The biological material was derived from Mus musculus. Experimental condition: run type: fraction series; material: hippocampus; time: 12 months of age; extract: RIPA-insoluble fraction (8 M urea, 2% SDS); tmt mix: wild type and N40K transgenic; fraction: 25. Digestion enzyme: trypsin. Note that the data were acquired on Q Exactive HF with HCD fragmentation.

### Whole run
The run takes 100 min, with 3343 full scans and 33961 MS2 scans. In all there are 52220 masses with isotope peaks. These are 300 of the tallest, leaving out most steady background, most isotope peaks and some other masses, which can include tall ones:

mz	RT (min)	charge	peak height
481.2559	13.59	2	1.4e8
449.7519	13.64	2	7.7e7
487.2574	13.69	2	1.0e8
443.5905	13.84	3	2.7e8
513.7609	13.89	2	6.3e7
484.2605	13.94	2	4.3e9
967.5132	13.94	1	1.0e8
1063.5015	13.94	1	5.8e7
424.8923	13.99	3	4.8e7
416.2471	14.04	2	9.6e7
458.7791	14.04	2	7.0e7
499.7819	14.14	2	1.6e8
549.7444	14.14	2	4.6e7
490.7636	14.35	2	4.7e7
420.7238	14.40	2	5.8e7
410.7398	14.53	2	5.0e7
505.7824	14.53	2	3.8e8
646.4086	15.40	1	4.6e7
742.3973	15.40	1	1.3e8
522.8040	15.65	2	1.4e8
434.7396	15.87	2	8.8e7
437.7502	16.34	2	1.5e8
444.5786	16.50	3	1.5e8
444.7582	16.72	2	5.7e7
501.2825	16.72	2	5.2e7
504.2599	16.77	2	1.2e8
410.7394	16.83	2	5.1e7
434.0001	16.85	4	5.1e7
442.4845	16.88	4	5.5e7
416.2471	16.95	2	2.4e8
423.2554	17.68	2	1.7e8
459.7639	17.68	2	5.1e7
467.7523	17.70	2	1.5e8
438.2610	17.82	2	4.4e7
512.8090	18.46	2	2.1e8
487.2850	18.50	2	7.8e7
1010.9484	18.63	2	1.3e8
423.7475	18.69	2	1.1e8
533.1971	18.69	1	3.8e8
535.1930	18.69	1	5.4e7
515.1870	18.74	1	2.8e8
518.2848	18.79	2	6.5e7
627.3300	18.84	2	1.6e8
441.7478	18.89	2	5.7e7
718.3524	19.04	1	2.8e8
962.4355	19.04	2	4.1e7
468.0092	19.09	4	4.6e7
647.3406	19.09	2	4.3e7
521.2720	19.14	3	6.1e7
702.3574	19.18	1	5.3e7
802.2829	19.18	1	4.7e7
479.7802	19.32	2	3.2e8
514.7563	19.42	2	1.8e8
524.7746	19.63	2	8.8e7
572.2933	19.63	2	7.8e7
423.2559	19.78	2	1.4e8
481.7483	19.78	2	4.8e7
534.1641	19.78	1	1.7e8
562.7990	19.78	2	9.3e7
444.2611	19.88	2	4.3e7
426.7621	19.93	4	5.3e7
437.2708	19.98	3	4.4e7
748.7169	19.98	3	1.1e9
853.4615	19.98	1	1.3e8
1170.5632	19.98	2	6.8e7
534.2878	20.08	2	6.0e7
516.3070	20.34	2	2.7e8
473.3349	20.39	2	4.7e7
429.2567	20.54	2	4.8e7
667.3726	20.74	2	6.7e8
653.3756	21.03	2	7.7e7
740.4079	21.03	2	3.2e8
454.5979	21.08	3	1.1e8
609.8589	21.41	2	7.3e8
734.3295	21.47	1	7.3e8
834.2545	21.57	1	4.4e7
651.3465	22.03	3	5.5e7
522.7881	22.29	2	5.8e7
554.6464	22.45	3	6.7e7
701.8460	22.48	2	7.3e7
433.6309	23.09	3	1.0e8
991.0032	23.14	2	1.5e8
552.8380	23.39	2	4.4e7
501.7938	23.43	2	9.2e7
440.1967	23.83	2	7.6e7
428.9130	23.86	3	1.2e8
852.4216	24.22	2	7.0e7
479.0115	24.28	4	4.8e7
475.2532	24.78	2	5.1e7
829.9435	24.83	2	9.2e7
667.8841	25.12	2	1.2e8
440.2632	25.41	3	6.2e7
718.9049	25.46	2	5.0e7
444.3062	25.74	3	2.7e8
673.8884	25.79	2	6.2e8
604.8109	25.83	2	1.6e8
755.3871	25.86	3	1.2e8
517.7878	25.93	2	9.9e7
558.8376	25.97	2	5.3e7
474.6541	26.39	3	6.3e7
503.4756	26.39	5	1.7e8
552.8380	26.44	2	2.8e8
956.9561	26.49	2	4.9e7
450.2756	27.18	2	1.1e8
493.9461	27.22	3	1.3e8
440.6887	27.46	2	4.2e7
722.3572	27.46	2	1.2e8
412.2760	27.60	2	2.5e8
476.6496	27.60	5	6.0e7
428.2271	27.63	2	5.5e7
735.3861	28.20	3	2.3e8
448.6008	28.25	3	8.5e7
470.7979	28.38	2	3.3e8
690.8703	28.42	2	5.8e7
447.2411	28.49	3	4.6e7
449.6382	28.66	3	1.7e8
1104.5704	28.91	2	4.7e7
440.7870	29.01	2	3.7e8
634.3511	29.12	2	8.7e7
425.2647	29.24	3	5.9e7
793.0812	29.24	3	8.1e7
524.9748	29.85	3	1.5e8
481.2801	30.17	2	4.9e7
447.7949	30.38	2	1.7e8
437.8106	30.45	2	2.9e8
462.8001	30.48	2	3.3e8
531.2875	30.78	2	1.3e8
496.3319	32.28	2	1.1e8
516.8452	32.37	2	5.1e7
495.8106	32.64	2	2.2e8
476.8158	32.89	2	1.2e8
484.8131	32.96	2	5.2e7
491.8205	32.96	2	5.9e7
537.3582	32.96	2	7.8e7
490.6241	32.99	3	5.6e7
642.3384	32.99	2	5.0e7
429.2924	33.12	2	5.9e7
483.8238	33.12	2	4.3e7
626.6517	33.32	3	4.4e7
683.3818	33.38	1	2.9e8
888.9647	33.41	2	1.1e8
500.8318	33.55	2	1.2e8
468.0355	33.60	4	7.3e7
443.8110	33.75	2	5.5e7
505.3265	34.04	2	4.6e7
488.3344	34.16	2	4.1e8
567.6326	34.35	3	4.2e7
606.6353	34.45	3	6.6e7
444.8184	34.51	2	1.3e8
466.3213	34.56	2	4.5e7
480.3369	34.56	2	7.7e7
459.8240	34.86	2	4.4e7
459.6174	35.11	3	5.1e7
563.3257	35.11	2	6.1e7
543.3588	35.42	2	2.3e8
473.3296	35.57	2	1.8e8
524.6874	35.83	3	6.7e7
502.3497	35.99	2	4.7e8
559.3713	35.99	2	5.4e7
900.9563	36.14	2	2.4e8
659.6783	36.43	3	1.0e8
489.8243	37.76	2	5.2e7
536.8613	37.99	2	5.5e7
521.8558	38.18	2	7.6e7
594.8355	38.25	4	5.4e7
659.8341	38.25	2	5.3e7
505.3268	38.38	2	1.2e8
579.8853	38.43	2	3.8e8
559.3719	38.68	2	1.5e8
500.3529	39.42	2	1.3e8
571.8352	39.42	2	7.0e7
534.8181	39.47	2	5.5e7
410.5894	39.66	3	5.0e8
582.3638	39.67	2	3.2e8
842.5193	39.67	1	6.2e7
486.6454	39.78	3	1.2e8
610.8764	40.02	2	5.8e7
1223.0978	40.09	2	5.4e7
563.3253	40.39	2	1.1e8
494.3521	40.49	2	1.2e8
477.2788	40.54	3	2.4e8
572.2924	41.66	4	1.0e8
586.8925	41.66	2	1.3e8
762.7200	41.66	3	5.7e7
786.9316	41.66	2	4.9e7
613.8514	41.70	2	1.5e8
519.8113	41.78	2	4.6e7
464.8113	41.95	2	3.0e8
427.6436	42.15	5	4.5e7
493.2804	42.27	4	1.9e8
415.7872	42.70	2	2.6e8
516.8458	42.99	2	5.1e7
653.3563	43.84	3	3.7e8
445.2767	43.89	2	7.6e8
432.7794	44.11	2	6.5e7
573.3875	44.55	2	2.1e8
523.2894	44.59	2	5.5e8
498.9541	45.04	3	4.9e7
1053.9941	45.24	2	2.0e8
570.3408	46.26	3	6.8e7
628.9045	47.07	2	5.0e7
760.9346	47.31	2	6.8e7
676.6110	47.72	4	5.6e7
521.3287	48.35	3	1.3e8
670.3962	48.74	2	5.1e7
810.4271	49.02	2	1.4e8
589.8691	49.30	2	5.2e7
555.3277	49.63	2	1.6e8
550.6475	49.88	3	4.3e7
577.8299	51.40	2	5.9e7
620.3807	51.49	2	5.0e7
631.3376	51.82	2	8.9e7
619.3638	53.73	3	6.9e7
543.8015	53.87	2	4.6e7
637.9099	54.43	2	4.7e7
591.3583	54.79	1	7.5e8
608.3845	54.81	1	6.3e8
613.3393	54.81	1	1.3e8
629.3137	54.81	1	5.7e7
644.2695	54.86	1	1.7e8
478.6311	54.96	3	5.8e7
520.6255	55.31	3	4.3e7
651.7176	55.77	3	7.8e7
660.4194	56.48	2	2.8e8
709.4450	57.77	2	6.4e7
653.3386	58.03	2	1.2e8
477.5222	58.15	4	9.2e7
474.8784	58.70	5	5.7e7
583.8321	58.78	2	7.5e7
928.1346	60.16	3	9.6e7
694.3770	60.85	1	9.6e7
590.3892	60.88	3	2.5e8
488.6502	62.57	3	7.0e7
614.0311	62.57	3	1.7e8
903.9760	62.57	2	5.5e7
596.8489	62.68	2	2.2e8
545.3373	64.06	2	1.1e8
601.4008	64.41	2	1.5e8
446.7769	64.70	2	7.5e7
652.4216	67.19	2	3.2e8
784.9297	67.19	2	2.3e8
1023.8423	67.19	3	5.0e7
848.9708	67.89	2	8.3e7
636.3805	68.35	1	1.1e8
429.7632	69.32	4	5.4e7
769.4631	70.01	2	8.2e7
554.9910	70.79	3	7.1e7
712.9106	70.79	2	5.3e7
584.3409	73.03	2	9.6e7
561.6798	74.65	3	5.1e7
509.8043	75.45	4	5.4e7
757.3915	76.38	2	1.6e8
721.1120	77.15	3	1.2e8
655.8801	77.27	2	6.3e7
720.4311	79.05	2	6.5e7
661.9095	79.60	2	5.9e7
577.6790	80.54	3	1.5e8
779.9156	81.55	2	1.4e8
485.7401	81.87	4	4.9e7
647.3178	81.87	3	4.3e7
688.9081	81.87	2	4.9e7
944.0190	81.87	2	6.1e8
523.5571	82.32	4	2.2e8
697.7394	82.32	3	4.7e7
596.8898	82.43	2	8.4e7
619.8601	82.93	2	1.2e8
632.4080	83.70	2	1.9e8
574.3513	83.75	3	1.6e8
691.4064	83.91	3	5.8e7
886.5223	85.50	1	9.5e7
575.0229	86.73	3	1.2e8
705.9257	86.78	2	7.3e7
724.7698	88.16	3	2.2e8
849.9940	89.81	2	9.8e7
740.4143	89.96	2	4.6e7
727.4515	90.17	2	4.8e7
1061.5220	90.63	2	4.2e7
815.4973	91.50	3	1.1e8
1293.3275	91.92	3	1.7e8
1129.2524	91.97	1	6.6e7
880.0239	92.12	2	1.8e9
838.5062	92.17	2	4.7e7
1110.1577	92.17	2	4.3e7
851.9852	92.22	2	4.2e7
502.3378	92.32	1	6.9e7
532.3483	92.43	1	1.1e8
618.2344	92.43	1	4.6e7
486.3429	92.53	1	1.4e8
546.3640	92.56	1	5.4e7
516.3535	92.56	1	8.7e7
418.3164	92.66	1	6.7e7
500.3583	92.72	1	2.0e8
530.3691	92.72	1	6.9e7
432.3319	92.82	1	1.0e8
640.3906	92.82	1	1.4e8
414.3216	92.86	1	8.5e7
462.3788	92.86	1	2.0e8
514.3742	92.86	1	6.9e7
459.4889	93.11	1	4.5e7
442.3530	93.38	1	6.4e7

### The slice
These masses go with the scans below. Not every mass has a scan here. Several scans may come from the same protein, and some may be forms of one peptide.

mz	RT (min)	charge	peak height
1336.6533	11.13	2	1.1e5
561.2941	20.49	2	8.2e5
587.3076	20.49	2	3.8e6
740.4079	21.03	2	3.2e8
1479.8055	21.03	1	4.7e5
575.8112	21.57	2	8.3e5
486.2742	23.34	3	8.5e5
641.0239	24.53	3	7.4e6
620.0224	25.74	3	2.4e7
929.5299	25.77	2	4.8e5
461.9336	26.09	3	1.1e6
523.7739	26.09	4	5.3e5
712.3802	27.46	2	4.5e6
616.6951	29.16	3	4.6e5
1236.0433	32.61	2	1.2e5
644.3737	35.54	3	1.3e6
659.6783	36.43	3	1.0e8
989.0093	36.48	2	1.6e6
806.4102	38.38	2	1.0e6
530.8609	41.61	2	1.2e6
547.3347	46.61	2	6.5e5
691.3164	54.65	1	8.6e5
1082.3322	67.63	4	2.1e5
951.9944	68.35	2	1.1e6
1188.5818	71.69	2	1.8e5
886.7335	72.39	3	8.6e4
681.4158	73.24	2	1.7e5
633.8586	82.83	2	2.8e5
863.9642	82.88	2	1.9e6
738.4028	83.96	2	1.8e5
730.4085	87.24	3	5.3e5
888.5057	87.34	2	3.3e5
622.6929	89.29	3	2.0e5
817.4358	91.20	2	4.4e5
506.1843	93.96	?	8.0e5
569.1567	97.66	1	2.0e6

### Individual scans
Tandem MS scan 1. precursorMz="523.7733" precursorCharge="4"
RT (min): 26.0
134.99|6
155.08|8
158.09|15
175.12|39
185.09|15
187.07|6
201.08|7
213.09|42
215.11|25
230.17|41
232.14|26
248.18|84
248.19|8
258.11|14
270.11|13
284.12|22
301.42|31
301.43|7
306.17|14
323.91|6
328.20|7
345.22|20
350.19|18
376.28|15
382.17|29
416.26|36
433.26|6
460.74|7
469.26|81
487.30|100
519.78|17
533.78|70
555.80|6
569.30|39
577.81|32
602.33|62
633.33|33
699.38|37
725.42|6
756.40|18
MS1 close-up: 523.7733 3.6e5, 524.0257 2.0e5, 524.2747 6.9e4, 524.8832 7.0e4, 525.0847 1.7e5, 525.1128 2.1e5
Ion assignments: y1 at 175.12, y2 at 232.14, y3 at 345.22, y4 at 416.26, y5 at 487.30, y6 at 602.33, y7 at 699.38, y7(2+) at 350.19, y8 at 756.40, b6(2+) at 469.26, b7(2+) at 533.78, b8(2+) at 569.30, b9(2+) at 633.33, y1-NH3 at 158.09, y2-NH3 at 215.11, y3-NH3 at 328.20, b6-NH3(2+) at 460.74, GP internal at 155.08, PD-CO internal at 185.09, DA internal at 187.07, PD internal at 213.09, DAA internal at 258.11, GPD internal at 270.11, PDA internal at 284.12, cleaved tag at 230.17
First choice: (+229.16)-LREHGN(+0.98)EAQAGPDAALGR
Certainty: 0.90
Lower-ranked matches: nothing close
Source protein: 3'(2'),5'-bisphosphate nucleotidase 1 (Bpnt1, A0A1B0GRV0)

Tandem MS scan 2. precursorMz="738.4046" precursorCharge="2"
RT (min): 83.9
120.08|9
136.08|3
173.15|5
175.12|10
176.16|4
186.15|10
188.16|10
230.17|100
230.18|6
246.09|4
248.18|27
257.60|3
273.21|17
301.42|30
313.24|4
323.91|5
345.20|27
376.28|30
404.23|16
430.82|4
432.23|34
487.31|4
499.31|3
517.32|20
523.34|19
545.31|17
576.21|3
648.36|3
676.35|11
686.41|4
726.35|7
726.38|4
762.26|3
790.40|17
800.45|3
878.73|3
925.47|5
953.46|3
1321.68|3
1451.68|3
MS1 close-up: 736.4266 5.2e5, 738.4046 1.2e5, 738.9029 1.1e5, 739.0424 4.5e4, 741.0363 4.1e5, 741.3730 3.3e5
Ion assignments: y1 at 376.28, y2 at 523.34, y3 at 686.41, y4 at 800.45, b1 at 345.20, b2 at 432.23, b3 at 545.31, b4 at 676.35, b5 at 790.40, b6 at 953.46, a2 at 404.23, a3 at 517.32, a4 at 648.36, a6 at 925.47, MN internal at 246.09, immonium F at 120.08, immonium Y at 136.08, cleaved tag at 230.17
First choice: (+229.16)-DSIMNYFK(+229.16)
Certainty: 0.99
Lower-ranked matches: nothing close
Source protein: Peroxisomal carnitine O-octanoyltransferase (Crot, Q9DC50)

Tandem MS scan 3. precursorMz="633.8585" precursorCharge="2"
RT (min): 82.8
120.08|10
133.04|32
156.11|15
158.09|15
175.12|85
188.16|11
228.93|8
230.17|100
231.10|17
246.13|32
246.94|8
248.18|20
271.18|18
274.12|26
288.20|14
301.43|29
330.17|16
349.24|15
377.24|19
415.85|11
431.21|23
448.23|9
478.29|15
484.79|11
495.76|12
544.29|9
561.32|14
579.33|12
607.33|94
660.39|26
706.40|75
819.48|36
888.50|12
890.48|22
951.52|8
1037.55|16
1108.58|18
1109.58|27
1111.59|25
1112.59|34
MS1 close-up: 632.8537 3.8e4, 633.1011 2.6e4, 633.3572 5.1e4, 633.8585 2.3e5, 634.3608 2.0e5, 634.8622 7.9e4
Ion assignments: y1 at 175.12, y2 at 288.20, y3 at 448.23, y4 at 561.32, y5 at 660.39, y7 at 890.48, b1 at 377.24, b2 at 478.29, b3 at 607.33, b4 at 706.40, b5 at 819.48, y1-NH3 at 158.09, y2-NH3 at 271.18, y3-NH3 at 431.21, y4-NH3 at 544.29, a1 at 349.24, a3 at 579.33, TE internal at 231.10, LC(+57.02)-CO internal at 246.13, LC(+57.02) internal at 274.12, TEV internal at 330.17, immonium F at 120.08, immonium C(cam) at 133.04, cleaved tag at 230.17
First choice: (+229.16)-FTEVLC(+57.02)LR
Certainty: 0.99
Lower-ranked matches: nothing close
Source protein: Annexin A3 (Anxa3, O35639)

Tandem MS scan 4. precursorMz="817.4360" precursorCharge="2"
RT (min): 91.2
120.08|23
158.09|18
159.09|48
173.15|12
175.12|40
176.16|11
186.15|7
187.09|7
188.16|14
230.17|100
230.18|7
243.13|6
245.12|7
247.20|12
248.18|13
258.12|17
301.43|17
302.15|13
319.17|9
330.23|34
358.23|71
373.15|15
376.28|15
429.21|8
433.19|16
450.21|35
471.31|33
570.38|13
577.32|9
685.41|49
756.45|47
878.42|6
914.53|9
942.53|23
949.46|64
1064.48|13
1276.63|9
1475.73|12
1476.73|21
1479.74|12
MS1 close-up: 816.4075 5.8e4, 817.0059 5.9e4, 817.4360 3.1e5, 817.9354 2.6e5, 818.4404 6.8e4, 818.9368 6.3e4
Ion assignments: y1 at 175.12, y3 at 319.17, y4 at 450.21, y7 at 878.42, y8 at 949.46, y9 at 1064.48, y11 at 1276.63, b1 at 358.23, b2 at 471.31, b3 at 570.38, b4 at 685.41, b5 at 756.45, b6 at 942.53, y1-NH3 at 158.09, y2-NH3 at 245.12, y3-NH3 at 302.15, y4-NH3 at 433.19, a1 at 330.23, a6 at 914.53, IE internal at 243.13, AW internal at 258.12, DAW internal at 373.15, WIE internal at 429.21, immonium W at 159.09, cleaved tag at 230.17
First choice: (+229.16)-QLVDAWIEMGSR
Certainty: 0.99
Lower-ranked matches: nothing close
Source protein: Vacuolar protein sorting-associated protein 18 homolog (Vps18, Q8R307)

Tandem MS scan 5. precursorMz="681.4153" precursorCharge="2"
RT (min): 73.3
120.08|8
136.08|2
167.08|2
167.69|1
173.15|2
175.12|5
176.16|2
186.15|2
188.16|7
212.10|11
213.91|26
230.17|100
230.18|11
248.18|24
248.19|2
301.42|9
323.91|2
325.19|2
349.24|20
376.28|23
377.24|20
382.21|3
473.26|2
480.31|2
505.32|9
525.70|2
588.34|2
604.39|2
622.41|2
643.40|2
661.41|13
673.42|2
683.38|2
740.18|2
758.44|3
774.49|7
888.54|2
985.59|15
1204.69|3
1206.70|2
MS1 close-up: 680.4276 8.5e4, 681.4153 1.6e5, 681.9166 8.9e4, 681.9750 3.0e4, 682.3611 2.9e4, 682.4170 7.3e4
Ion assignments: y1 at 376.28, y2 at 505.32, y3 at 604.39, y4 at 661.41, y5 at 774.49, y6 at 888.54, y7 at 985.59, b1 at 377.24, b3 at 588.34, b5 at 758.44, y4-H2O at 643.40, a1 at 349.24, PNI internal at 325.19, PNIG internal at 382.21, immonium F at 120.08, cleaved tag at 230.17
First choice: (+229.16)-FPNIGVEK(+229.16)
Certainty: 0.99
Lower-ranked matches: nothing close
Source protein: Disintegrin and metalloproteinase domain-containing protein 10 (Adam10, O35598)

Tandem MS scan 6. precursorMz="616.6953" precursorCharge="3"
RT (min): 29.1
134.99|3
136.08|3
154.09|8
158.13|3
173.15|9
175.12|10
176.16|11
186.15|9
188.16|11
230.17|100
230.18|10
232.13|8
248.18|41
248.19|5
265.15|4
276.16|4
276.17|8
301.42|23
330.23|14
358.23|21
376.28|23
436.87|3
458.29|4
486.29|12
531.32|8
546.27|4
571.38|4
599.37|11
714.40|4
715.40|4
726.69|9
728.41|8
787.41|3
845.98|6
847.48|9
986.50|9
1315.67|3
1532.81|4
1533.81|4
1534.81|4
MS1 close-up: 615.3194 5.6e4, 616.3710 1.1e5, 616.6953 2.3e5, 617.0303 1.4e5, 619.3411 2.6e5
Ion assignments: y1 at 376.28, b1 at 358.23, b2 at 486.29, b3 at 599.37, b4 at 728.41, b6 at 986.50, a1 at 330.23, a2 at 458.29, a3 at 571.38, cleaved tag at 230.17
First choice: (+229.16)-QQLEEEEK(+229.16)K(+229.16)
Certainty: 0.99
Lower-ranked matches: nothing close
Source protein: Ceramide kinase (Cerk, Q8K4Q7)

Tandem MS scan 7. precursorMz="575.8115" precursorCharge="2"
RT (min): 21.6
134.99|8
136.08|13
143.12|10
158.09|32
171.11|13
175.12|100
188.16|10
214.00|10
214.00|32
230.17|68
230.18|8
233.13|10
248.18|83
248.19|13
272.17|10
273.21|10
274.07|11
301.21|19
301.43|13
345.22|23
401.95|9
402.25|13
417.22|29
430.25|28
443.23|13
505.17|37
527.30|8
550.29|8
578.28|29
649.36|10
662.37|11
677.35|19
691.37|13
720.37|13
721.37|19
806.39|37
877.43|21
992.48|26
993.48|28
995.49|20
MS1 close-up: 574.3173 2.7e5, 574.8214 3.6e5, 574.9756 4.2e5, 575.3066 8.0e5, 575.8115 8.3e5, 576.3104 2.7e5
Ion assignments: y1 at 175.12, y3 at 345.22, b3 at 578.28, b4 at 677.35, b5 at 806.39, b6 at 877.43, y1-NH3 at 158.09, a3 at 550.29, a4 at 649.36, cleaved tag at 230.17
First choice: (+229.16)-SC(+57.02)TVEAVR
Certainty: 0.99
Lower-ranked matches: nothing close
Source protein: Peroxisomal carnitine O-octanoyltransferase (Crot, Q9DC50)

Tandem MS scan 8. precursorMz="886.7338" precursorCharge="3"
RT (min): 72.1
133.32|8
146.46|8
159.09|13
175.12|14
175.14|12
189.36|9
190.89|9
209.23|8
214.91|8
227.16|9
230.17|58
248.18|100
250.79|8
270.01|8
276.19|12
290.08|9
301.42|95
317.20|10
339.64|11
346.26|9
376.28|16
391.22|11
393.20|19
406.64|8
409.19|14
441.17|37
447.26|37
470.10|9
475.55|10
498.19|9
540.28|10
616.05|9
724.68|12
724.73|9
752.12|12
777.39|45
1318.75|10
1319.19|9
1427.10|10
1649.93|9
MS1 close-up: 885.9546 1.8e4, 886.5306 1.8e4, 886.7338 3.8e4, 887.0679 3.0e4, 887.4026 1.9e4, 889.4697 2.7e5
Ion assignments: none
First choice: no reliable match

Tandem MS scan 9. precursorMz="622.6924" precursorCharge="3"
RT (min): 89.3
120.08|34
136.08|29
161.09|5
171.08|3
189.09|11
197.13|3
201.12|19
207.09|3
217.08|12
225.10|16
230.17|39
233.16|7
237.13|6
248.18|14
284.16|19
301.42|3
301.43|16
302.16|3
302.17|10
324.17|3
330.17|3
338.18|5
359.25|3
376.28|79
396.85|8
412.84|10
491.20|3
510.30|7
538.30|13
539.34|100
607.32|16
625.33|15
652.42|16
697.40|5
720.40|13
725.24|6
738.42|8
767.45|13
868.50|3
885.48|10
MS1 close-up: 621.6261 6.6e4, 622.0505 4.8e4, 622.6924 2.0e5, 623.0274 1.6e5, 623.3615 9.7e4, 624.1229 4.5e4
Ion assignments: y1 at 376.28, y2 at 539.34, y3 at 652.42, y4 at 767.45, y5 at 868.50, b2 at 189.09, b3 at 302.17, b5 at 538.30, b6 at 625.33, b7 at 738.42, b8 at 885.48, y1-NH3 at 359.25, b2-H2O at 171.08, b3-H2O at 284.16, b6-H2O at 607.32, b7-H2O at 720.40, a2 at 161.09, a5 at 510.30, SL internal at 201.12, HS-H2O internal at 207.09, TD internal at 217.08, HS internal at 225.10, VH internal at 237.13, VHS internal at 324.17, LTD internal at 330.17, HSL internal at 338.18, immonium F at 120.08, immonium Y at 136.08, cleaved tag at 230.17
First choice: STLVHSLFLTDLYK(+229.16)
Certainty: 0.99
Lower-ranked matches: nothing close
Source protein: Septin (Gm49601, A0A338P6R8)

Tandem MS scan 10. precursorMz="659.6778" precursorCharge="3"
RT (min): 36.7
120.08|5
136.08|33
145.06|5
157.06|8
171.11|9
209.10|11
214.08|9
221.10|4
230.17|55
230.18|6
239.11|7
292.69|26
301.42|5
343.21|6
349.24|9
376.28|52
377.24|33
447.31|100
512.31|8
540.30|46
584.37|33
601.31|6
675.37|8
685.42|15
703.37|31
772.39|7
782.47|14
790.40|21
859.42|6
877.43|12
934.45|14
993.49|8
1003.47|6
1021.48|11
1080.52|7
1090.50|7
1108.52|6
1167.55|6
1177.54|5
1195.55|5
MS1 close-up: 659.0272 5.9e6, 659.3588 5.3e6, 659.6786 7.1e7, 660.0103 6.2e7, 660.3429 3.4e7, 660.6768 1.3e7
Ion assignments: y1 at 376.28, y2 at 447.31, y3 at 584.37, y3(2+) at 292.69, y4 at 685.42, y4(2+) at 343.21, y5 at 782.47, b1 at 377.24, b2 at 540.30, b3 at 703.37, b4 at 790.40, b5 at 877.43, b6 at 934.45, b7 at 1021.48, b8 at 1108.52, b9 at 1195.55, b4-H2O at 772.39, b5-H2O at 859.42, b7-H2O at 1003.47, b8-H2O at 1090.50, b9-H2O at 1177.54, a1 at 349.24, a2 at 512.31, a3 at 675.37, a7 at 993.49, a8 at 1080.52, a9 at 1167.55, SG internal at 145.06, HA internal at 209.10, TH-H2O internal at 221.10, TH internal at 239.11, immonium F at 120.08, immonium Y at 136.08, cleaved tag at 230.17
First choice: (+229.16)-FYYSSGSSSPTHAK(+229.16)
Certainty: 0.99
Lower-ranked matches: nothing close
Source protein: Claudin-11 (Cldn11, Q60771)

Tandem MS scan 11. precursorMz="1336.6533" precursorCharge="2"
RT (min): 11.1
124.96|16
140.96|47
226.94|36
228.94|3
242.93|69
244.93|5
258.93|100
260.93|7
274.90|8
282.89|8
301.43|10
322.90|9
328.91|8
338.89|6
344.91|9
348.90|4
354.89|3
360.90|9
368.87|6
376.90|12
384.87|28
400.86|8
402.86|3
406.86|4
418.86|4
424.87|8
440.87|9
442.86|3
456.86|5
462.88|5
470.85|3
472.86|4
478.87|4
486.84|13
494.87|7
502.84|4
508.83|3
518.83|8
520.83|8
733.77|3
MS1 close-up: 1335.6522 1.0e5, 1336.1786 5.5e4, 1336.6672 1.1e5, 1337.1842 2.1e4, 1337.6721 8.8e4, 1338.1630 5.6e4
Ion assignments: none
First choice: unidentified

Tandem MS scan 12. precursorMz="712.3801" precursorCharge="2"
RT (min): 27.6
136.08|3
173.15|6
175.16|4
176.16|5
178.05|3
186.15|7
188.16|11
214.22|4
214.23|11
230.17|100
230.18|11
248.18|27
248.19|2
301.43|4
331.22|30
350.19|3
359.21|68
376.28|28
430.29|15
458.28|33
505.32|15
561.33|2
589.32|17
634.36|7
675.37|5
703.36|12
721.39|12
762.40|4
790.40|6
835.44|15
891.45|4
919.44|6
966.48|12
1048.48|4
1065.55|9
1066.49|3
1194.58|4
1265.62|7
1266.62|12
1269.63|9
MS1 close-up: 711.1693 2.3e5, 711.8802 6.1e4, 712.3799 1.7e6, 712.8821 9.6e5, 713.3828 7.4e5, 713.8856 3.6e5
Ion assignments: y1 at 376.28, y2 at 505.32, y3 at 634.36, y4 at 721.39, y5 at 835.44, y6 at 966.48, y7 at 1065.55, b1 at 359.21, b2 at 458.28, b3 at 589.32, b4 at 703.36, b5 at 790.40, b6 at 919.44, b7 at 1048.48, a1 at 331.22, a2 at 430.29, a3 at 561.33, a4 at 675.37, a5 at 762.40, a6 at 891.45, cleaved tag at 230.17
First choice: (+229.16)-EVMNSEEK(+229.16)
Certainty: 0.99
Lower-ranked matches: nothing close
Source protein: Mitogen-activated protein kinase 10 (Mapk10, Q61831)

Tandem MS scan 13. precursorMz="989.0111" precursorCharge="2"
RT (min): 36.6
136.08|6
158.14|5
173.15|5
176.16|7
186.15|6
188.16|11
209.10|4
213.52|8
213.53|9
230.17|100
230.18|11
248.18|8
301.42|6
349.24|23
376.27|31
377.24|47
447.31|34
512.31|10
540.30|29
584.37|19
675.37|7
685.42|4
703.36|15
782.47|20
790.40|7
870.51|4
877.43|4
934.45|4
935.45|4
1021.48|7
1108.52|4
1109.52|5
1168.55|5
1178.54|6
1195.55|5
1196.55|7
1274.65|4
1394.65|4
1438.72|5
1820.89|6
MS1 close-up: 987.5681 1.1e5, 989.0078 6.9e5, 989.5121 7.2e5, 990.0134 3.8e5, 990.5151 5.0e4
Same neutral mass as scan 10, at another charge and at about the same time. The peaks in common include scan 10's b7, b8, b9, y1, y2, y3, y4 and y5.
Ion assignments: y1 at 376.27, y2 at 447.31, y3 at 584.37, y4 at 685.42, y5 at 782.47, y11 at 1274.65, b1 at 377.24, b2 at 540.30, b3 at 703.36, b4 at 790.40, b5 at 877.43, b6 at 934.45, b7 at 1021.48, b8 at 1108.52, b9 at 1195.55, a1 at 349.24, a2 at 512.31, a3 at 675.37, HA internal at 209.10, immonium Y at 136.08, cleaved tag at 230.17, b6 iso1 at 935.45, b8 iso1 at 1109.52
First choice: (+229.16)-FYYSSGSSSPTHAK(+229.16)
Certainty: 0.99
Lower-ranked matches: nothing close
Source protein: Claudin-11 (Cldn11, Q60771)

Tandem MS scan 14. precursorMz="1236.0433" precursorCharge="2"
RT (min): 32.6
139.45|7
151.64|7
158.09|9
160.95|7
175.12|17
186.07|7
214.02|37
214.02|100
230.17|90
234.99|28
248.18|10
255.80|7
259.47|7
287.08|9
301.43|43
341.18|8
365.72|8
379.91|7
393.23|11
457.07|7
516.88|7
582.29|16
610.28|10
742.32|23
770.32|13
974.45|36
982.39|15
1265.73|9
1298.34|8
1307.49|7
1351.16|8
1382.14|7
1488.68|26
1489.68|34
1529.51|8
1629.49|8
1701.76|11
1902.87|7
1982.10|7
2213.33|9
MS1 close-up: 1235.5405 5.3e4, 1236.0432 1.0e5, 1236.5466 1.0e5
Ion assignments: y1 at 175.12, y9 at 974.45, y15 at 1488.68, b1 at 393.23, b3 at 610.28, b4 at 770.32, b6 at 982.39, y1-NH3 at 158.09, a3 at 582.29, a4 at 742.32, cleaved tag at 230.17, y15 iso1 at 1489.68
First choice: (+229.16)-YGC(+57.02)C(+57.02)PDGVSAAEGPQQAGC(+57.02)TR at M+1
Certainty: 0.90
Lower-ranked matches: nothing close
Source protein: Papilin (Papln, Q9EPX2)

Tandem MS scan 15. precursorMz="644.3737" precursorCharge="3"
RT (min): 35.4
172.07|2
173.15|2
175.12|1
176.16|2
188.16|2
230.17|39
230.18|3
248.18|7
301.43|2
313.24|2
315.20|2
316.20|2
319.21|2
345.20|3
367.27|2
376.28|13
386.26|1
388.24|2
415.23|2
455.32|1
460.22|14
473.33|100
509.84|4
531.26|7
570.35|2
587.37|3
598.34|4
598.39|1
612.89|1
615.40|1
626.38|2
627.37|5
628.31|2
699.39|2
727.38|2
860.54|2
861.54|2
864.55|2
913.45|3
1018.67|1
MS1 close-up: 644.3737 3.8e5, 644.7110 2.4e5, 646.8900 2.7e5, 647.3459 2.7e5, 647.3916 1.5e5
Ion assignments: y1 at 376.28, y2(2+) at 367.27, y5 at 1018.67, y5(2+) at 509.84, b1 at 345.20, b2 at 460.22, b3 at 531.26, b4 at 628.31, b5 at 727.38, b7 at 913.45, a5 at 699.39, cleaved tag at 230.17
First choice: (+229.16)-DDAPVADGVEK(+229.16)K(+229.16)
Certainty: 0.99
Lower-ranked matches: nothing close
Source protein: Neuromodulin (Gap43, P06837)

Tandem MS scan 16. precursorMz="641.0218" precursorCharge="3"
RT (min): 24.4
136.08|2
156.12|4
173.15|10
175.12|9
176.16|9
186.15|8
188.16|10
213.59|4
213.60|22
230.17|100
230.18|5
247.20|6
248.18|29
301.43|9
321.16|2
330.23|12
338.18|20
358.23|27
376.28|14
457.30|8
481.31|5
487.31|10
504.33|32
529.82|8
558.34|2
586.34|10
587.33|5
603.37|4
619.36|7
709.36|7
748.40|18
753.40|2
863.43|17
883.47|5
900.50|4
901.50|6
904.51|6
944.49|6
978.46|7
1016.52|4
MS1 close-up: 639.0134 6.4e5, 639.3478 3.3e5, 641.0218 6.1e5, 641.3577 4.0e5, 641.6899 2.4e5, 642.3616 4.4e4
Ion assignments: y1 at 376.28, y2 at 504.33, y3 at 619.36, y4 at 748.40, y5 at 863.43, y6 at 978.46, b1 at 358.23, b2 at 457.30, b3 at 586.34, b5(2+) at 529.82, b6(2+) at 587.33, b8(2+) at 709.36, y2-NH3 at 487.31, a1 at 330.23, a3 at 558.34, cleaved tag at 230.17
First choice: (+229.16)-QVEK(+229.16)N(+0.98)DEDQK(+229.16)
Certainty: 0.99
Lower-ranked matches: nothing close
Source protein: Neuromodulin (Gap43, P06837)

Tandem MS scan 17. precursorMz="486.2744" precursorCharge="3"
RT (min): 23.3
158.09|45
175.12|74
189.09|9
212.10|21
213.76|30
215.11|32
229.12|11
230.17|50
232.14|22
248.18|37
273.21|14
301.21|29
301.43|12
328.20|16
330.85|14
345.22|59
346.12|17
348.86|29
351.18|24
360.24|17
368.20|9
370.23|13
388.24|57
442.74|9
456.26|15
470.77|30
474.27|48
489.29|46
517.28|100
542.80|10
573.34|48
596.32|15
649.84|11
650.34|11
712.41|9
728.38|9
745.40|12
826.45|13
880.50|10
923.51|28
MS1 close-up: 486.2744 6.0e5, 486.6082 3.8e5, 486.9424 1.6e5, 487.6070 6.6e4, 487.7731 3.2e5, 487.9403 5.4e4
Ion assignments: y1 at 175.12, y2 at 232.14, y3 at 345.22, y4 at 474.27, y5 at 573.34, y8(2+) at 470.77, b1 at 301.21, b2 at 388.24, b3 at 517.28, b5 at 728.38, b6(2+) at 442.74, y1-NH3 at 158.09, y2-NH3 at 215.11, y3-NH3 at 328.20, y4-H2O at 456.26, y6-NH3 at 712.41, y7-NH3 at 826.45, y8-NH3 at 923.51, b2-H2O at 370.23, a1 at 273.21, a2 at 360.24, a3 at 489.29, PN internal at 212.10, VE internal at 229.12, PNR internal at 368.20, PNRVE internal at 596.32, cleaved tag at 230.17
First choice: (+229.16)-ASEPNRVELGR
Certainty: 0.99
Lower-ranked matches: nothing close
Source protein: Vacuolar protein sorting-associated protein 18 homolog (Vps18, Q8R307)

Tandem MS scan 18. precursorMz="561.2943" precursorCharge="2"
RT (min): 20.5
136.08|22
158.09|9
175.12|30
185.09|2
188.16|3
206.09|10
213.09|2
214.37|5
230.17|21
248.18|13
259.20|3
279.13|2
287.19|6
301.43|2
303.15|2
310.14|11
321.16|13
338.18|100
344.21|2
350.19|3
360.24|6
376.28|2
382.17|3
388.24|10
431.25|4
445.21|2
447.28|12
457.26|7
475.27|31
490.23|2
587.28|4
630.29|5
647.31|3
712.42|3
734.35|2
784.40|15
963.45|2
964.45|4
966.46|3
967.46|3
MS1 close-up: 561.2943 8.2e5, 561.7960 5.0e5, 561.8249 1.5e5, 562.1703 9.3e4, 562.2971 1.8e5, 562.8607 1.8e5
Ion assignments: y1 at 175.12, y2 at 338.18, y5 at 647.31, y6 at 734.35, b1 at 287.19, b2 at 388.24, b3 at 475.27, b6 at 784.40, y1-NH3 at 158.09, y2-NH3 at 321.16, y5-NH3 at 630.29, b3-H2O at 457.26, a1 at 259.20, a2 at 360.24, a3 at 447.28, SP internal at 185.09, PD internal at 213.09, PPD internal at 310.14, immonium Y at 136.08, cleaved tag at 230.17
First choice: (+229.16)-GTSPPDYR
Certainty: 0.99
Lower-ranked matches: nothing close
Source protein: TBC1 domain family member 9B (Tbc1d9b, Q5SVR0)

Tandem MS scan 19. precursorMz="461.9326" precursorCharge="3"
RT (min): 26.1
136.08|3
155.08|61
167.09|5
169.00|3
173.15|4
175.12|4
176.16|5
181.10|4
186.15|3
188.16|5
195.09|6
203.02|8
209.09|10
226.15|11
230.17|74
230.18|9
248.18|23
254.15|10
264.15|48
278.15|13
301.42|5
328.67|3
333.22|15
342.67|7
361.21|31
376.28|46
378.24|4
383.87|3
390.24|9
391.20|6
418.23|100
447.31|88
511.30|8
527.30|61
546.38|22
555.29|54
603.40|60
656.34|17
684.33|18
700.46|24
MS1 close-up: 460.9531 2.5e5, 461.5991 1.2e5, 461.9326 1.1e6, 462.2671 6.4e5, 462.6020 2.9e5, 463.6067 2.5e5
Ion assignments: y1 at 376.28, y2 at 447.31, y3 at 546.38, y4 at 603.40, y5 at 700.46, b1 at 361.21, b2 at 418.23, b3 at 555.29, b3(2+) at 278.15, b4 at 684.33, b4(2+) at 342.67, b5(2+) at 391.20, a1 at 333.22, a2 at 390.24, a3 at 527.30, a4 at 656.34, PG internal at 155.08, GH-CO internal at 167.09, GH internal at 195.09, PGV internal at 254.15, cleaved tag at 230.17
First choice: (+229.16)-MGHEPGVAK(+229.16)
Certainty: 0.99
Lower-ranked matches: nothing close
Source protein: Claudin-11 (Cldn11, Q60771)

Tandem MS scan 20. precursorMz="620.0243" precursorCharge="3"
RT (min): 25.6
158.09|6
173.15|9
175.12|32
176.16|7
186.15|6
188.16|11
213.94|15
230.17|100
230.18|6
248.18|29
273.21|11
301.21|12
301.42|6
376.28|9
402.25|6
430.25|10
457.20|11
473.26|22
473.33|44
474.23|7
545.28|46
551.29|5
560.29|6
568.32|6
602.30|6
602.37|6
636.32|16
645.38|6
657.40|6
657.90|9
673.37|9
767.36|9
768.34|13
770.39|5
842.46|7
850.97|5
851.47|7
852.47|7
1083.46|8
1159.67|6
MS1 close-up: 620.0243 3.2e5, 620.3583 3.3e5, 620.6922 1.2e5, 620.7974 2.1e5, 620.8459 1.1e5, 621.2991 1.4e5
Ion assignments: y1 at 376.28, y2 at 473.33, y3 at 602.37, y8(2+) at 657.40, b1 at 301.21, b2 at 430.25, b3 at 545.28, b4 at 602.30, b6 at 770.39, a1 at 273.21, a2 at 402.25, cleaved tag at 230.17, y8(2+) iso1 at 657.90
First choice: (+229.16)-AEDGPAK(+229.16)EEPK(+229.16)
Certainty: 0.99
Lower-ranked matches: nothing close
Source protein: Neuromodulin (Gap43, P06837)
Further peaks fit a co-eluting peptide: (+229.16)-EGGSLPPQAR, charge 2, m/z 620.85; its peaks: y1 at 175.12, b3 at 473.26, b4 at 560.29, y5 at 568.32, b5 at 673.37

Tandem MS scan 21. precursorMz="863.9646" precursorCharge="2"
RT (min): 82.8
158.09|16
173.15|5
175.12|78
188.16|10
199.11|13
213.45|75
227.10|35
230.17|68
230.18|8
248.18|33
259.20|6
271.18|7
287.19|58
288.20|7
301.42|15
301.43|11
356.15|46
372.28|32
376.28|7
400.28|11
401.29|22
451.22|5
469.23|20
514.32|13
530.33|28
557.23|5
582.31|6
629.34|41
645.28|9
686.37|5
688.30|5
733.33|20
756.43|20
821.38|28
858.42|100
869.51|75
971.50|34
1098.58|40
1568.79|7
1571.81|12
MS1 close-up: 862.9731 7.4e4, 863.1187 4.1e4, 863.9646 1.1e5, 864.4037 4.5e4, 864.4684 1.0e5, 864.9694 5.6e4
Ion assignments: y1 at 175.12, y2 at 288.20, y3 at 401.29, y4 at 530.33, y6 at 756.43, y7 at 869.51, y10 at 1098.58, b1 at 287.19, b2 at 400.28, b3 at 514.32, b4 at 629.34, b5 at 686.37, b7 at 858.42, b8 at 971.50, y1-NH3 at 158.09, y2-NH3 at 271.18, a1 at 259.20, a2 at 372.28, PE-CO internal at 199.11, PE internal at 227.10, PEE internal at 356.15, LPEE internal at 469.23, PEELL internal at 582.31, cleaved tag at 230.17
First choice: (+229.16)-GINDGGDLPEELLR
Certainty: 0.99
Lower-ranked matches: nothing close
Source protein: Cytohesin-1 (Cyth1, Q9QX11)

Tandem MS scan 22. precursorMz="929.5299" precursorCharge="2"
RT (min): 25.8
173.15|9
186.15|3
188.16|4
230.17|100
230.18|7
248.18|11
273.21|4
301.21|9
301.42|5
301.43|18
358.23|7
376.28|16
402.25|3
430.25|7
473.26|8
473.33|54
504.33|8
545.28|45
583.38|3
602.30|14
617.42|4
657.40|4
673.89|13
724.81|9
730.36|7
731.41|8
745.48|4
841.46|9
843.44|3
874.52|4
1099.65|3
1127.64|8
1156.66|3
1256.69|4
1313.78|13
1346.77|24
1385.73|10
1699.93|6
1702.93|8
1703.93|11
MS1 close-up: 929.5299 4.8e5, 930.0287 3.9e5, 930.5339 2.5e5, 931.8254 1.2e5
The same neutral mass as scan 20, at another charge and at about the same time. Recurring here: that scan's b1, b2, b3, b4, y1, y2 and y8(2+).
Ion assignments: y1 at 376.28, y2 at 473.33, y4 at 731.41, y8 at 1313.78, y8(2+) at 657.40, b1 at 301.21, b2 at 430.25, b3 at 545.28, b4 at 602.30, b7 at 1127.64, b8 at 1256.69, b9 at 1385.73, a1 at 273.21, a2 at 402.25, a7 at 1099.65, GPAK(+229.16) internal at 583.38, cleaved tag at 230.17
First choice: (+229.16)-AEDGPAK(+229.16)EEPK(+229.16)
Certainty: 0.99
Lower-ranked matches: nothing close
Source protein: Neuromodulin (Gap43, P06837)

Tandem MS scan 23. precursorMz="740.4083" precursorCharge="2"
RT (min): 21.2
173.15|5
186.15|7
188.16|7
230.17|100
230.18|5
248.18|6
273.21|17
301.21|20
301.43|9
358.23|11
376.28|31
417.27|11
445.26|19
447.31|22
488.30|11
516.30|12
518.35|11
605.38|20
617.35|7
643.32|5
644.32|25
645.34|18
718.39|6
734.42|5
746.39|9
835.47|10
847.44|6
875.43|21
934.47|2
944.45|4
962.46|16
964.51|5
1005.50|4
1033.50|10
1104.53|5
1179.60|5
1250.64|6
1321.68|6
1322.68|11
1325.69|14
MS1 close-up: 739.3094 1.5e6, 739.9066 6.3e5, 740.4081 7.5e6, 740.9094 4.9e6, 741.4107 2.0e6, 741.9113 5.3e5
Ion assignments: y1 at 376.28, y2 at 447.31, y3 at 518.35, y4 at 605.38, y5 at 734.42, y6 at 835.47, y7 at 964.51, y10 at 1179.60, b1 at 301.21, b2 at 358.23, b3 at 445.26, b4 at 516.30, b5 at 645.34, b6 at 746.39, b7 at 875.43, b8 at 962.46, b9 at 1033.50, b10 at 1104.53, b8-H2O at 944.45, a1 at 273.21, a3 at 417.27, a4 at 488.30, a5 at 617.35, a6 at 718.39, a7 at 847.44, a8 at 934.47, a9 at 1005.50, cleaved tag at 230.17
First choice: (+229.16)-AGSAETESAAK(+229.16)
Certainty: 0.99
Lower-ranked matches: nothing close
Source protein: Neuromodulin (Gap43, P06837)

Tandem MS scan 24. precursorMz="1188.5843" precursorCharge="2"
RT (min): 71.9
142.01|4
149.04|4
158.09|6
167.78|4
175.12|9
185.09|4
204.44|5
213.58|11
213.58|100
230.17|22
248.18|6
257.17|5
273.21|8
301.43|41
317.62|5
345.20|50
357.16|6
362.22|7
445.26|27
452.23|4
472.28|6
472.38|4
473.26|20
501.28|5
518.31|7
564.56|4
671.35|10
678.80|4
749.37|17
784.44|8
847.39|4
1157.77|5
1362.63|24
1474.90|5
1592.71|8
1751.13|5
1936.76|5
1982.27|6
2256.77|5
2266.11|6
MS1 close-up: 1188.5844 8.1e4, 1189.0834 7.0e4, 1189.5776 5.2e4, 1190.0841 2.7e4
Ion assignments: y1 at 175.12, y4 at 518.31, y6 at 749.37, y11 at 1362.63, y13 at 1592.71, b1 at 345.20, b2 at 473.26, b4 at 671.35, b5 at 784.44, y1-NH3 at 158.09, y4-NH3 at 501.28, a2 at 445.26, PC(+57.02)V internal at 357.16, cleaved tag at 230.17
First choice: (+229.16)-DQPTLTEPC(+57.02)VQEAC(+57.02)PVFR
Certainty: 0.90
Lower-ranked matches: nothing close
Source protein: Papilin (Papln, Q9EPX2)

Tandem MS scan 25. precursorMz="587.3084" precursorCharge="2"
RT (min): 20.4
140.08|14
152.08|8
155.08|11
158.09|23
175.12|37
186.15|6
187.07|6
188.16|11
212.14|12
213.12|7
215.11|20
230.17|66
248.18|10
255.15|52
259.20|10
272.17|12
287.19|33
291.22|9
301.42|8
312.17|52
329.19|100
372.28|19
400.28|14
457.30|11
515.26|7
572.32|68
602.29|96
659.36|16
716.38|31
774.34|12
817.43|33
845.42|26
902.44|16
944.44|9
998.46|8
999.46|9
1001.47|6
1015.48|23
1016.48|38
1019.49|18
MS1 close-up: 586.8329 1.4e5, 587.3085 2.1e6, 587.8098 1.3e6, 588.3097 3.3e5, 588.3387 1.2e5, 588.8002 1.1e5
Ion assignments: y1 at 175.12, y2 at 272.17, y3 at 329.19, y5 at 515.26, y6 at 602.29, y8 at 774.34, b1 at 287.19, b2 at 400.28, b3 at 457.30, b4 at 572.32, b5 at 659.36, b6 at 716.38, b7 at 845.42, b8 at 902.44, y1-NH3 at 158.09, y2-NH3 at 255.15, y3-NH3 at 312.17, a1 at 259.20, a2 at 372.28, a7 at 817.43, GP internal at 155.08, GE internal at 187.07, cleaved tag at 230.17
First choice: (+229.16)-GLGDSGEGPR
Certainty: 0.99
Lower-ranked matches: nothing close
Source protein: Aspartate beta-hydroxylase domain-containing protein 1 (Asphd1, Q2TA57)

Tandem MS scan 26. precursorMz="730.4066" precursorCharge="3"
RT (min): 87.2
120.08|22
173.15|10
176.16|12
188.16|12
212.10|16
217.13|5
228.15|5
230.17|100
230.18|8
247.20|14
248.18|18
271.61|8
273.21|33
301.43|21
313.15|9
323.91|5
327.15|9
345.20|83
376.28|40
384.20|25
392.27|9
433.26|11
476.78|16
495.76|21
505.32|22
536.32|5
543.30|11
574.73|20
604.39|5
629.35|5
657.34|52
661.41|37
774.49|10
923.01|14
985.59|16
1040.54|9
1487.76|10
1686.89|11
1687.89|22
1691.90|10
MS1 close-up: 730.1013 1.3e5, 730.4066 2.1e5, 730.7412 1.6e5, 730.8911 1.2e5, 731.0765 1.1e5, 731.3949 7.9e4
Compared with scan 5, this peptide measures about 827.38 Da heavier. The peaks in common include that scan's y1, y2, y3, y4, y5 and y7.
Ion assignments: y1 at 376.28, y2 at 505.32, y3 at 604.39, y4 at 661.41, y5 at 774.49, y7 at 985.59, y14(2+) at 923.01, b1 at 345.20, b3 at 543.30, b4 at 657.34, b7-NH3 at 1040.54, a4 at 629.35, NP internal at 212.10, PTN internal at 313.15, immonium F at 120.08, cleaved tag at 230.17
First choice: (+229.16)-DPTNPFRFPNIGVEK(+229.16)
Certainty: 0.99
Lower-ranked matches: nothing close
Source protein: Disintegrin and metalloproteinase domain-containing protein 10 (Adam10, O35598)

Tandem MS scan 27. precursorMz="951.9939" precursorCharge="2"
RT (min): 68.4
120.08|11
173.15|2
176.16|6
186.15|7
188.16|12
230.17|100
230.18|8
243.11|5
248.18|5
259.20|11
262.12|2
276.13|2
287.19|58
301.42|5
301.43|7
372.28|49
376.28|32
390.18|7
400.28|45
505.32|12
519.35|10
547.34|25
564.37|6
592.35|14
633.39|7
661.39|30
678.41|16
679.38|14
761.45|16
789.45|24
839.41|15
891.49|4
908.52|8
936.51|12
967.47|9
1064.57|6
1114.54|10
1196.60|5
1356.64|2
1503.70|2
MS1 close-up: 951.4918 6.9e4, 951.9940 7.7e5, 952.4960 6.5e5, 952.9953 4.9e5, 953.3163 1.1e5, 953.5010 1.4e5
Ion assignments: y1 at 376.28, y2 at 505.32, y3 at 592.35, y4 at 679.38, y5 at 839.41, y6 at 967.47, y7 at 1114.54, y9 at 1356.64, y10 at 1503.70, b1 at 287.19, b2 at 400.28, b3 at 547.34, b4 at 661.39, b5 at 789.45, b6 at 936.51, b7 at 1064.57, a1 at 259.20, a2 at 372.28, a3 at 519.35, a4 at 633.39, a5 at 761.45, a6 at 908.52, NQ internal at 243.11, FN internal at 262.12, QF internal at 276.13, FNQ internal at 390.18, immonium F at 120.08, cleaved tag at 230.17
First choice: (+229.16)-GIFNQFQC(+57.02)SSEK(+229.16)
Certainty: 0.99
Lower-ranked matches: nothing close
Source protein: Ubiquitin carboxyl-terminal hydrolase 54 (Usp54, Q8BL06)

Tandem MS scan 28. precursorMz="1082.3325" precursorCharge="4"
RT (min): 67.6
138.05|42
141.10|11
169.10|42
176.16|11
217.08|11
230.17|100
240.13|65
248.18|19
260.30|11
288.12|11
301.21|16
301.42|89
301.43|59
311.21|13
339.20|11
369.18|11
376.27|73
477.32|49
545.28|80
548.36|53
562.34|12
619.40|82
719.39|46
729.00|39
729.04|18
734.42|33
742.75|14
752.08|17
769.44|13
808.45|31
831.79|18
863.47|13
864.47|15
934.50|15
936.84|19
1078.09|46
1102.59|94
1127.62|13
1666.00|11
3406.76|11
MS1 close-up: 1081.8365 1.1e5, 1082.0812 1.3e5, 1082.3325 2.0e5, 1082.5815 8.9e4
Ion assignments: y1 at 376.27, y2 at 477.32, y3 at 548.36, y4 at 619.40, y5 at 734.42, y6 at 863.47, y7 at 934.50, y9 at 1102.59, b1 at 301.21, b3 at 545.28, b14(2+) at 1078.09, b15(2+) at 1127.62, b15(3+) at 752.08, b18(3+) at 831.79, b21(3+) at 936.84, PA-CO internal at 141.10, PA internal at 169.10, TD internal at 217.08, PAA internal at 240.13, TDA internal at 288.12, VPAA internal at 339.20, PAAE internal at 369.18, cleaved tag at 230.17, y6 iso1 at 864.47
First choice: (+229.16)-AEDGPAK(+229.16)EEPK(+229.16)Q(+0.98)ADVPAAVTDAAATTPAAEDAATK(+229.16) at M+1
Certainty: 0.55
Lower-ranked matches: (+229.16)-AEDGPAK(+229.16)EEPK(+229.16)QADVPAAVTDAAATTPAAEDAATK(+229.16) at M+2, 0.30
A deamidated peptide is hard to tell from a heavier isotope of the unmodified one.
Source protein: Neuromodulin (Gap43, P06837)

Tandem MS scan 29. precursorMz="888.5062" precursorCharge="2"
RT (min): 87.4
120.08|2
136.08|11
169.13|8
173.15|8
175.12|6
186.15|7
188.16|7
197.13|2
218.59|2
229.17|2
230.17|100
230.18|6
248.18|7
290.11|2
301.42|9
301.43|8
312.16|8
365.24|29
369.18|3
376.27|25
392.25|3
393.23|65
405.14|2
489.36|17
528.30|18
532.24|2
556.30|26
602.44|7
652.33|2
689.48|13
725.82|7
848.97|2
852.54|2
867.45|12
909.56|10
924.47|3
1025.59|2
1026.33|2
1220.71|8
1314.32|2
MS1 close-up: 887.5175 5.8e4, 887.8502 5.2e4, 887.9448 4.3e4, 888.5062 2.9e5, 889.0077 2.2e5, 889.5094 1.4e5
Ion assignments: y1 at 376.27, y2 at 489.36, y3 at 602.44, y4 at 689.48, y5 at 852.54, y6 at 909.56, y9 at 1220.71, b1 at 393.23, b2 at 556.30, b5 at 867.45, b6 at 924.47, a1 at 365.24, a2 at 528.30, PV-CO internal at 169.13, PV internal at 197.13, PVD internal at 312.16, PVDG internal at 369.18, PVDGY internal at 532.24, immonium Y at 136.08, cleaved tag at 230.17
First choice: (+229.16)-YYPVDGYSLLK(+229.16)
Certainty: 0.99
Lower-ranked matches: nothing close
Source protein: Ankyrin repeat and sterile alpha motif domain containing 1B (Anks1b, S4R2H2)

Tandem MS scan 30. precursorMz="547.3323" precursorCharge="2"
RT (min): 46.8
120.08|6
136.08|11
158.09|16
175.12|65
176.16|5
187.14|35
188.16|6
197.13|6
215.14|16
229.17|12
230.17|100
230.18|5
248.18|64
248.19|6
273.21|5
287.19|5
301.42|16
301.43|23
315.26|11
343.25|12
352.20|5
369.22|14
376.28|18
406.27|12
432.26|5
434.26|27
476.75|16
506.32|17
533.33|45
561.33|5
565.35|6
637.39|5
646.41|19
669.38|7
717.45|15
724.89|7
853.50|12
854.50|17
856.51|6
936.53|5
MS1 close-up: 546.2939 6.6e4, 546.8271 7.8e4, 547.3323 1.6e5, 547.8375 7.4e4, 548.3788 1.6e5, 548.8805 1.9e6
Ion assignments: y1 at 175.12, y5 at 561.33, b1 at 287.19, b2 at 434.26, b3 at 533.33, b4 at 646.41, b5 at 717.45, y1-NH3 at 158.09, a2 at 406.27, immonium F at 120.08, cleaved tag at 230.17
First choice: (+229.16)-GFVIATTR
Certainty: 0.99
Lower-ranked matches: nothing close
Source protein: Vacuolar protein sorting-associated protein 18 homolog (Vps18, Q8R307)

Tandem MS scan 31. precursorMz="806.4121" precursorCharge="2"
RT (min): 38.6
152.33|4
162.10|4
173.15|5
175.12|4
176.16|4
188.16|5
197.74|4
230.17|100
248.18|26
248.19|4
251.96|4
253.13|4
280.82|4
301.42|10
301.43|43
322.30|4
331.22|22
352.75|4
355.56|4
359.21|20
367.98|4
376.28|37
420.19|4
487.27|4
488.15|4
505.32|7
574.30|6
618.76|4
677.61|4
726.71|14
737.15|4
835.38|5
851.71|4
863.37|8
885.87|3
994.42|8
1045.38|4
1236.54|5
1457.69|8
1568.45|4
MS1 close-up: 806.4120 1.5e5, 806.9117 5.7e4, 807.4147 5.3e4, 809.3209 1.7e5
Ion assignments: y1 at 376.28, y2 at 505.32, b1 at 359.21, b2 at 487.27, b3 at 574.30, b5 at 863.37, b6 at 994.42, b8 at 1236.54, a1 at 331.22, a5 at 835.38, cleaved tag at 230.17
First choice: (+229.16)-EQSEC(+57.02)MLEK(+229.16)
Certainty: 0.99
Lower-ranked matches: nothing close
Source protein: Heat shock 70 kDa protein 12B (Hspa12b, Q9CZJ2)

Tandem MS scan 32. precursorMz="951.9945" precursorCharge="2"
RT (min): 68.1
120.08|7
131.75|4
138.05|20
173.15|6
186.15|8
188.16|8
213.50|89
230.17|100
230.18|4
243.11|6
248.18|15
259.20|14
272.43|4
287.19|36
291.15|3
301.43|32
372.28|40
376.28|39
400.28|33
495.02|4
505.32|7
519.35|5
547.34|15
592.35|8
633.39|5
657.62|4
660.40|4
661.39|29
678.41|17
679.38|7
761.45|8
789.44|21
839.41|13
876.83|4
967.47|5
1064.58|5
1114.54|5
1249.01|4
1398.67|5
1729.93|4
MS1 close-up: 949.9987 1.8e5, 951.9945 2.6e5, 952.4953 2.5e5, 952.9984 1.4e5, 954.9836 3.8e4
The same precursor as scan 27 and at about the same time. Shared peaks include scan 27's b7, y1, y2, y3, y4, y5, y6 and y7.
Ion assignments: y1 at 376.28, y2 at 505.32, y3 at 592.35, y4 at 679.38, y5 at 839.41, y6 at 967.47, y7 at 1114.54, b1 at 287.19, b2 at 400.28, b3 at 547.34, b4 at 661.39, b5 at 789.44, b7 at 1064.58, b10 at 1398.67, a1 at 259.20, a2 at 372.28, a3 at 519.35, a4 at 633.39, a5 at 761.45, NQ internal at 243.11, immonium F at 120.08, cleaved tag at 230.17
First choice: (+229.16)-GIFNQFQC(+57.02)SSEK(+229.16)
Certainty: 0.99
Lower-ranked matches: nothing close
Source protein: Ubiquitin carboxyl-terminal hydrolase 54 (Usp54, Q8BL06)

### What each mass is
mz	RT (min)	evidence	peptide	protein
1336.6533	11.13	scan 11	no label	-
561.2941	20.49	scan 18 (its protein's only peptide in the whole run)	(+229.16)-GTSPPDYR	Tbc1d9b (rests on one peptide)
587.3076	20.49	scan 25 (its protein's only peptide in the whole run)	(+229.16)-GLGDSGEGPR	Asphd1 (rests on one peptide)
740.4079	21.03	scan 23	(+229.16)-AGSAETESAAK(+229.16)	Gap43
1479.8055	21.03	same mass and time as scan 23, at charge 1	(+229.16)-AGSAETESAAK(+229.16)	Gap43
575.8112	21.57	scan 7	(+229.16)-SC(+57.02)TVEAVR	Crot
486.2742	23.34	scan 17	(+229.16)-ASEPNRVELGR	Vps18
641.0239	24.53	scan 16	(+229.16)-QVEK(+229.16)N(+0.98)DEDQK(+229.16)	Gap43
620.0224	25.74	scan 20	(+229.16)-AEDGPAK(+229.16)EEPK(+229.16)	Gap43
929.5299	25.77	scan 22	(+229.16)-AEDGPAK(+229.16)EEPK(+229.16)	Gap43
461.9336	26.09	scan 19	(+229.16)-MGHEPGVAK(+229.16)	Cldn11
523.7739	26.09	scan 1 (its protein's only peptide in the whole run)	(+229.16)-LREHGN(+0.98)EAQAGPDAALGR	Bpnt1 (rests on one peptide)
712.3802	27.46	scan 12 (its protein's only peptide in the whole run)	(+229.16)-EVMNSEEK(+229.16)	Mapk10 (rests on one peptide)
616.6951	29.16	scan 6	(+229.16)-QQLEEEEK(+229.16)K(+229.16)	Cerk
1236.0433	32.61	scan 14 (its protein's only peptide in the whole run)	(+229.16)-YGC(+57.02)C(+57.02)PDGVSAAEGPQQAGC(+57.02)TR at M+1	Papln (rests on one peptide)
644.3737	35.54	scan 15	(+229.16)-DDAPVADGVEK(+229.16)K(+229.16)	Gap43
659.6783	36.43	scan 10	(+229.16)-FYYSSGSSSPTHAK(+229.16)	Cldn11
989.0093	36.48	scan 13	(+229.16)-FYYSSGSSSPTHAK(+229.16)	Cldn11
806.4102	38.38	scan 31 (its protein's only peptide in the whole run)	(+229.16)-EQSEC(+57.02)MLEK(+229.16)	Hspa12b (rests on one peptide)
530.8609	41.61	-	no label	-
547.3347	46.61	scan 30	(+229.16)-GFVIATTR	Vps18
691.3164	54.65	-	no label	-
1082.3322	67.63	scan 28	(+229.16)-AEDGPAK(+229.16)EEPK(+229.16)Q(+0.98)ADVPAAVTDAAATTPAAEDAATK(+229.16) at M+1 (uncertain)	Gap43
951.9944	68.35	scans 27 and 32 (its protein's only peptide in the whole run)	(+229.16)-GIFNQFQC(+57.02)SSEK(+229.16)	Usp54 (rests on one peptide)
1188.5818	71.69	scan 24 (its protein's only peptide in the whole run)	(+229.16)-DQPTLTEPC(+57.02)VQEAC(+57.02)PVFR	Papln (rests on one peptide)
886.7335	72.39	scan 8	no label	-
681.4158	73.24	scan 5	(+229.16)-FPNIGVEK(+229.16)	Adam10
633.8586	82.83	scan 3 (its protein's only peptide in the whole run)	(+229.16)-FTEVLC(+57.02)LR	Anxa3 (rests on one peptide)
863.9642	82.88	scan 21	(+229.16)-GINDGGDLPEELLR	Cyth1
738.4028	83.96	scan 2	(+229.16)-DSIMNYFK(+229.16)	Crot
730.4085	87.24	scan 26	(+229.16)-DPTNPFRFPNIGVEK(+229.16)	Adam10
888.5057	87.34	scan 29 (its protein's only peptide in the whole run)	(+229.16)-YYPVDGYSLLK(+229.16)	Anks1b (rests on one peptide)
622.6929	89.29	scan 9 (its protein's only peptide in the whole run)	STLVHSLFLTDLYK(+229.16)	Septin (A0A338P6R8) (rests on one peptide)
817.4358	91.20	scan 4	(+229.16)-QLVDAWIEMGSR	Vps18
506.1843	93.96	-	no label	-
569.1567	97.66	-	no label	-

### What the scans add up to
- Scans 2 and 7: 2 peptides of Peroxisomal carnitine O-octanoyltransferase (Crot, Q9DC50). These scans cover residues 174-181 and 457-464 of its 612 residues.
- Scans 4, 17 and 30: 3 peptides of Vacuolar protein sorting-associated protein 18 homolog (Vps18, Q8R307). These scans cover residues 84-94, 218-225 and 609-620 of its 973 residues.
- Scans 5 and 26: 2 peptides of Disintegrin and metalloproteinase domain-containing protein 10 (Adam10, O35598). These scans cover residues 286-300 of its 749 residues.
- Scans 10, 13 and 19: 2 peptides of Claudin-11 (Cldn11, Q60771). These scans cover residues 108-116 and 190-203 of its 207 residues.
- Scans 14 and 24: 2 peptides of Papilin (Papln, Q9EPX2). These scans cover residues 468-485 and 659-679 of its 1280 residues.
- Scans 15, 16, 20, 22, 23 and 28: 5 peptides of Neuromodulin (Gap43, P06837). These scans cover residues 10-19, 70-81, 126-136 and 147-181 of its 227 residues.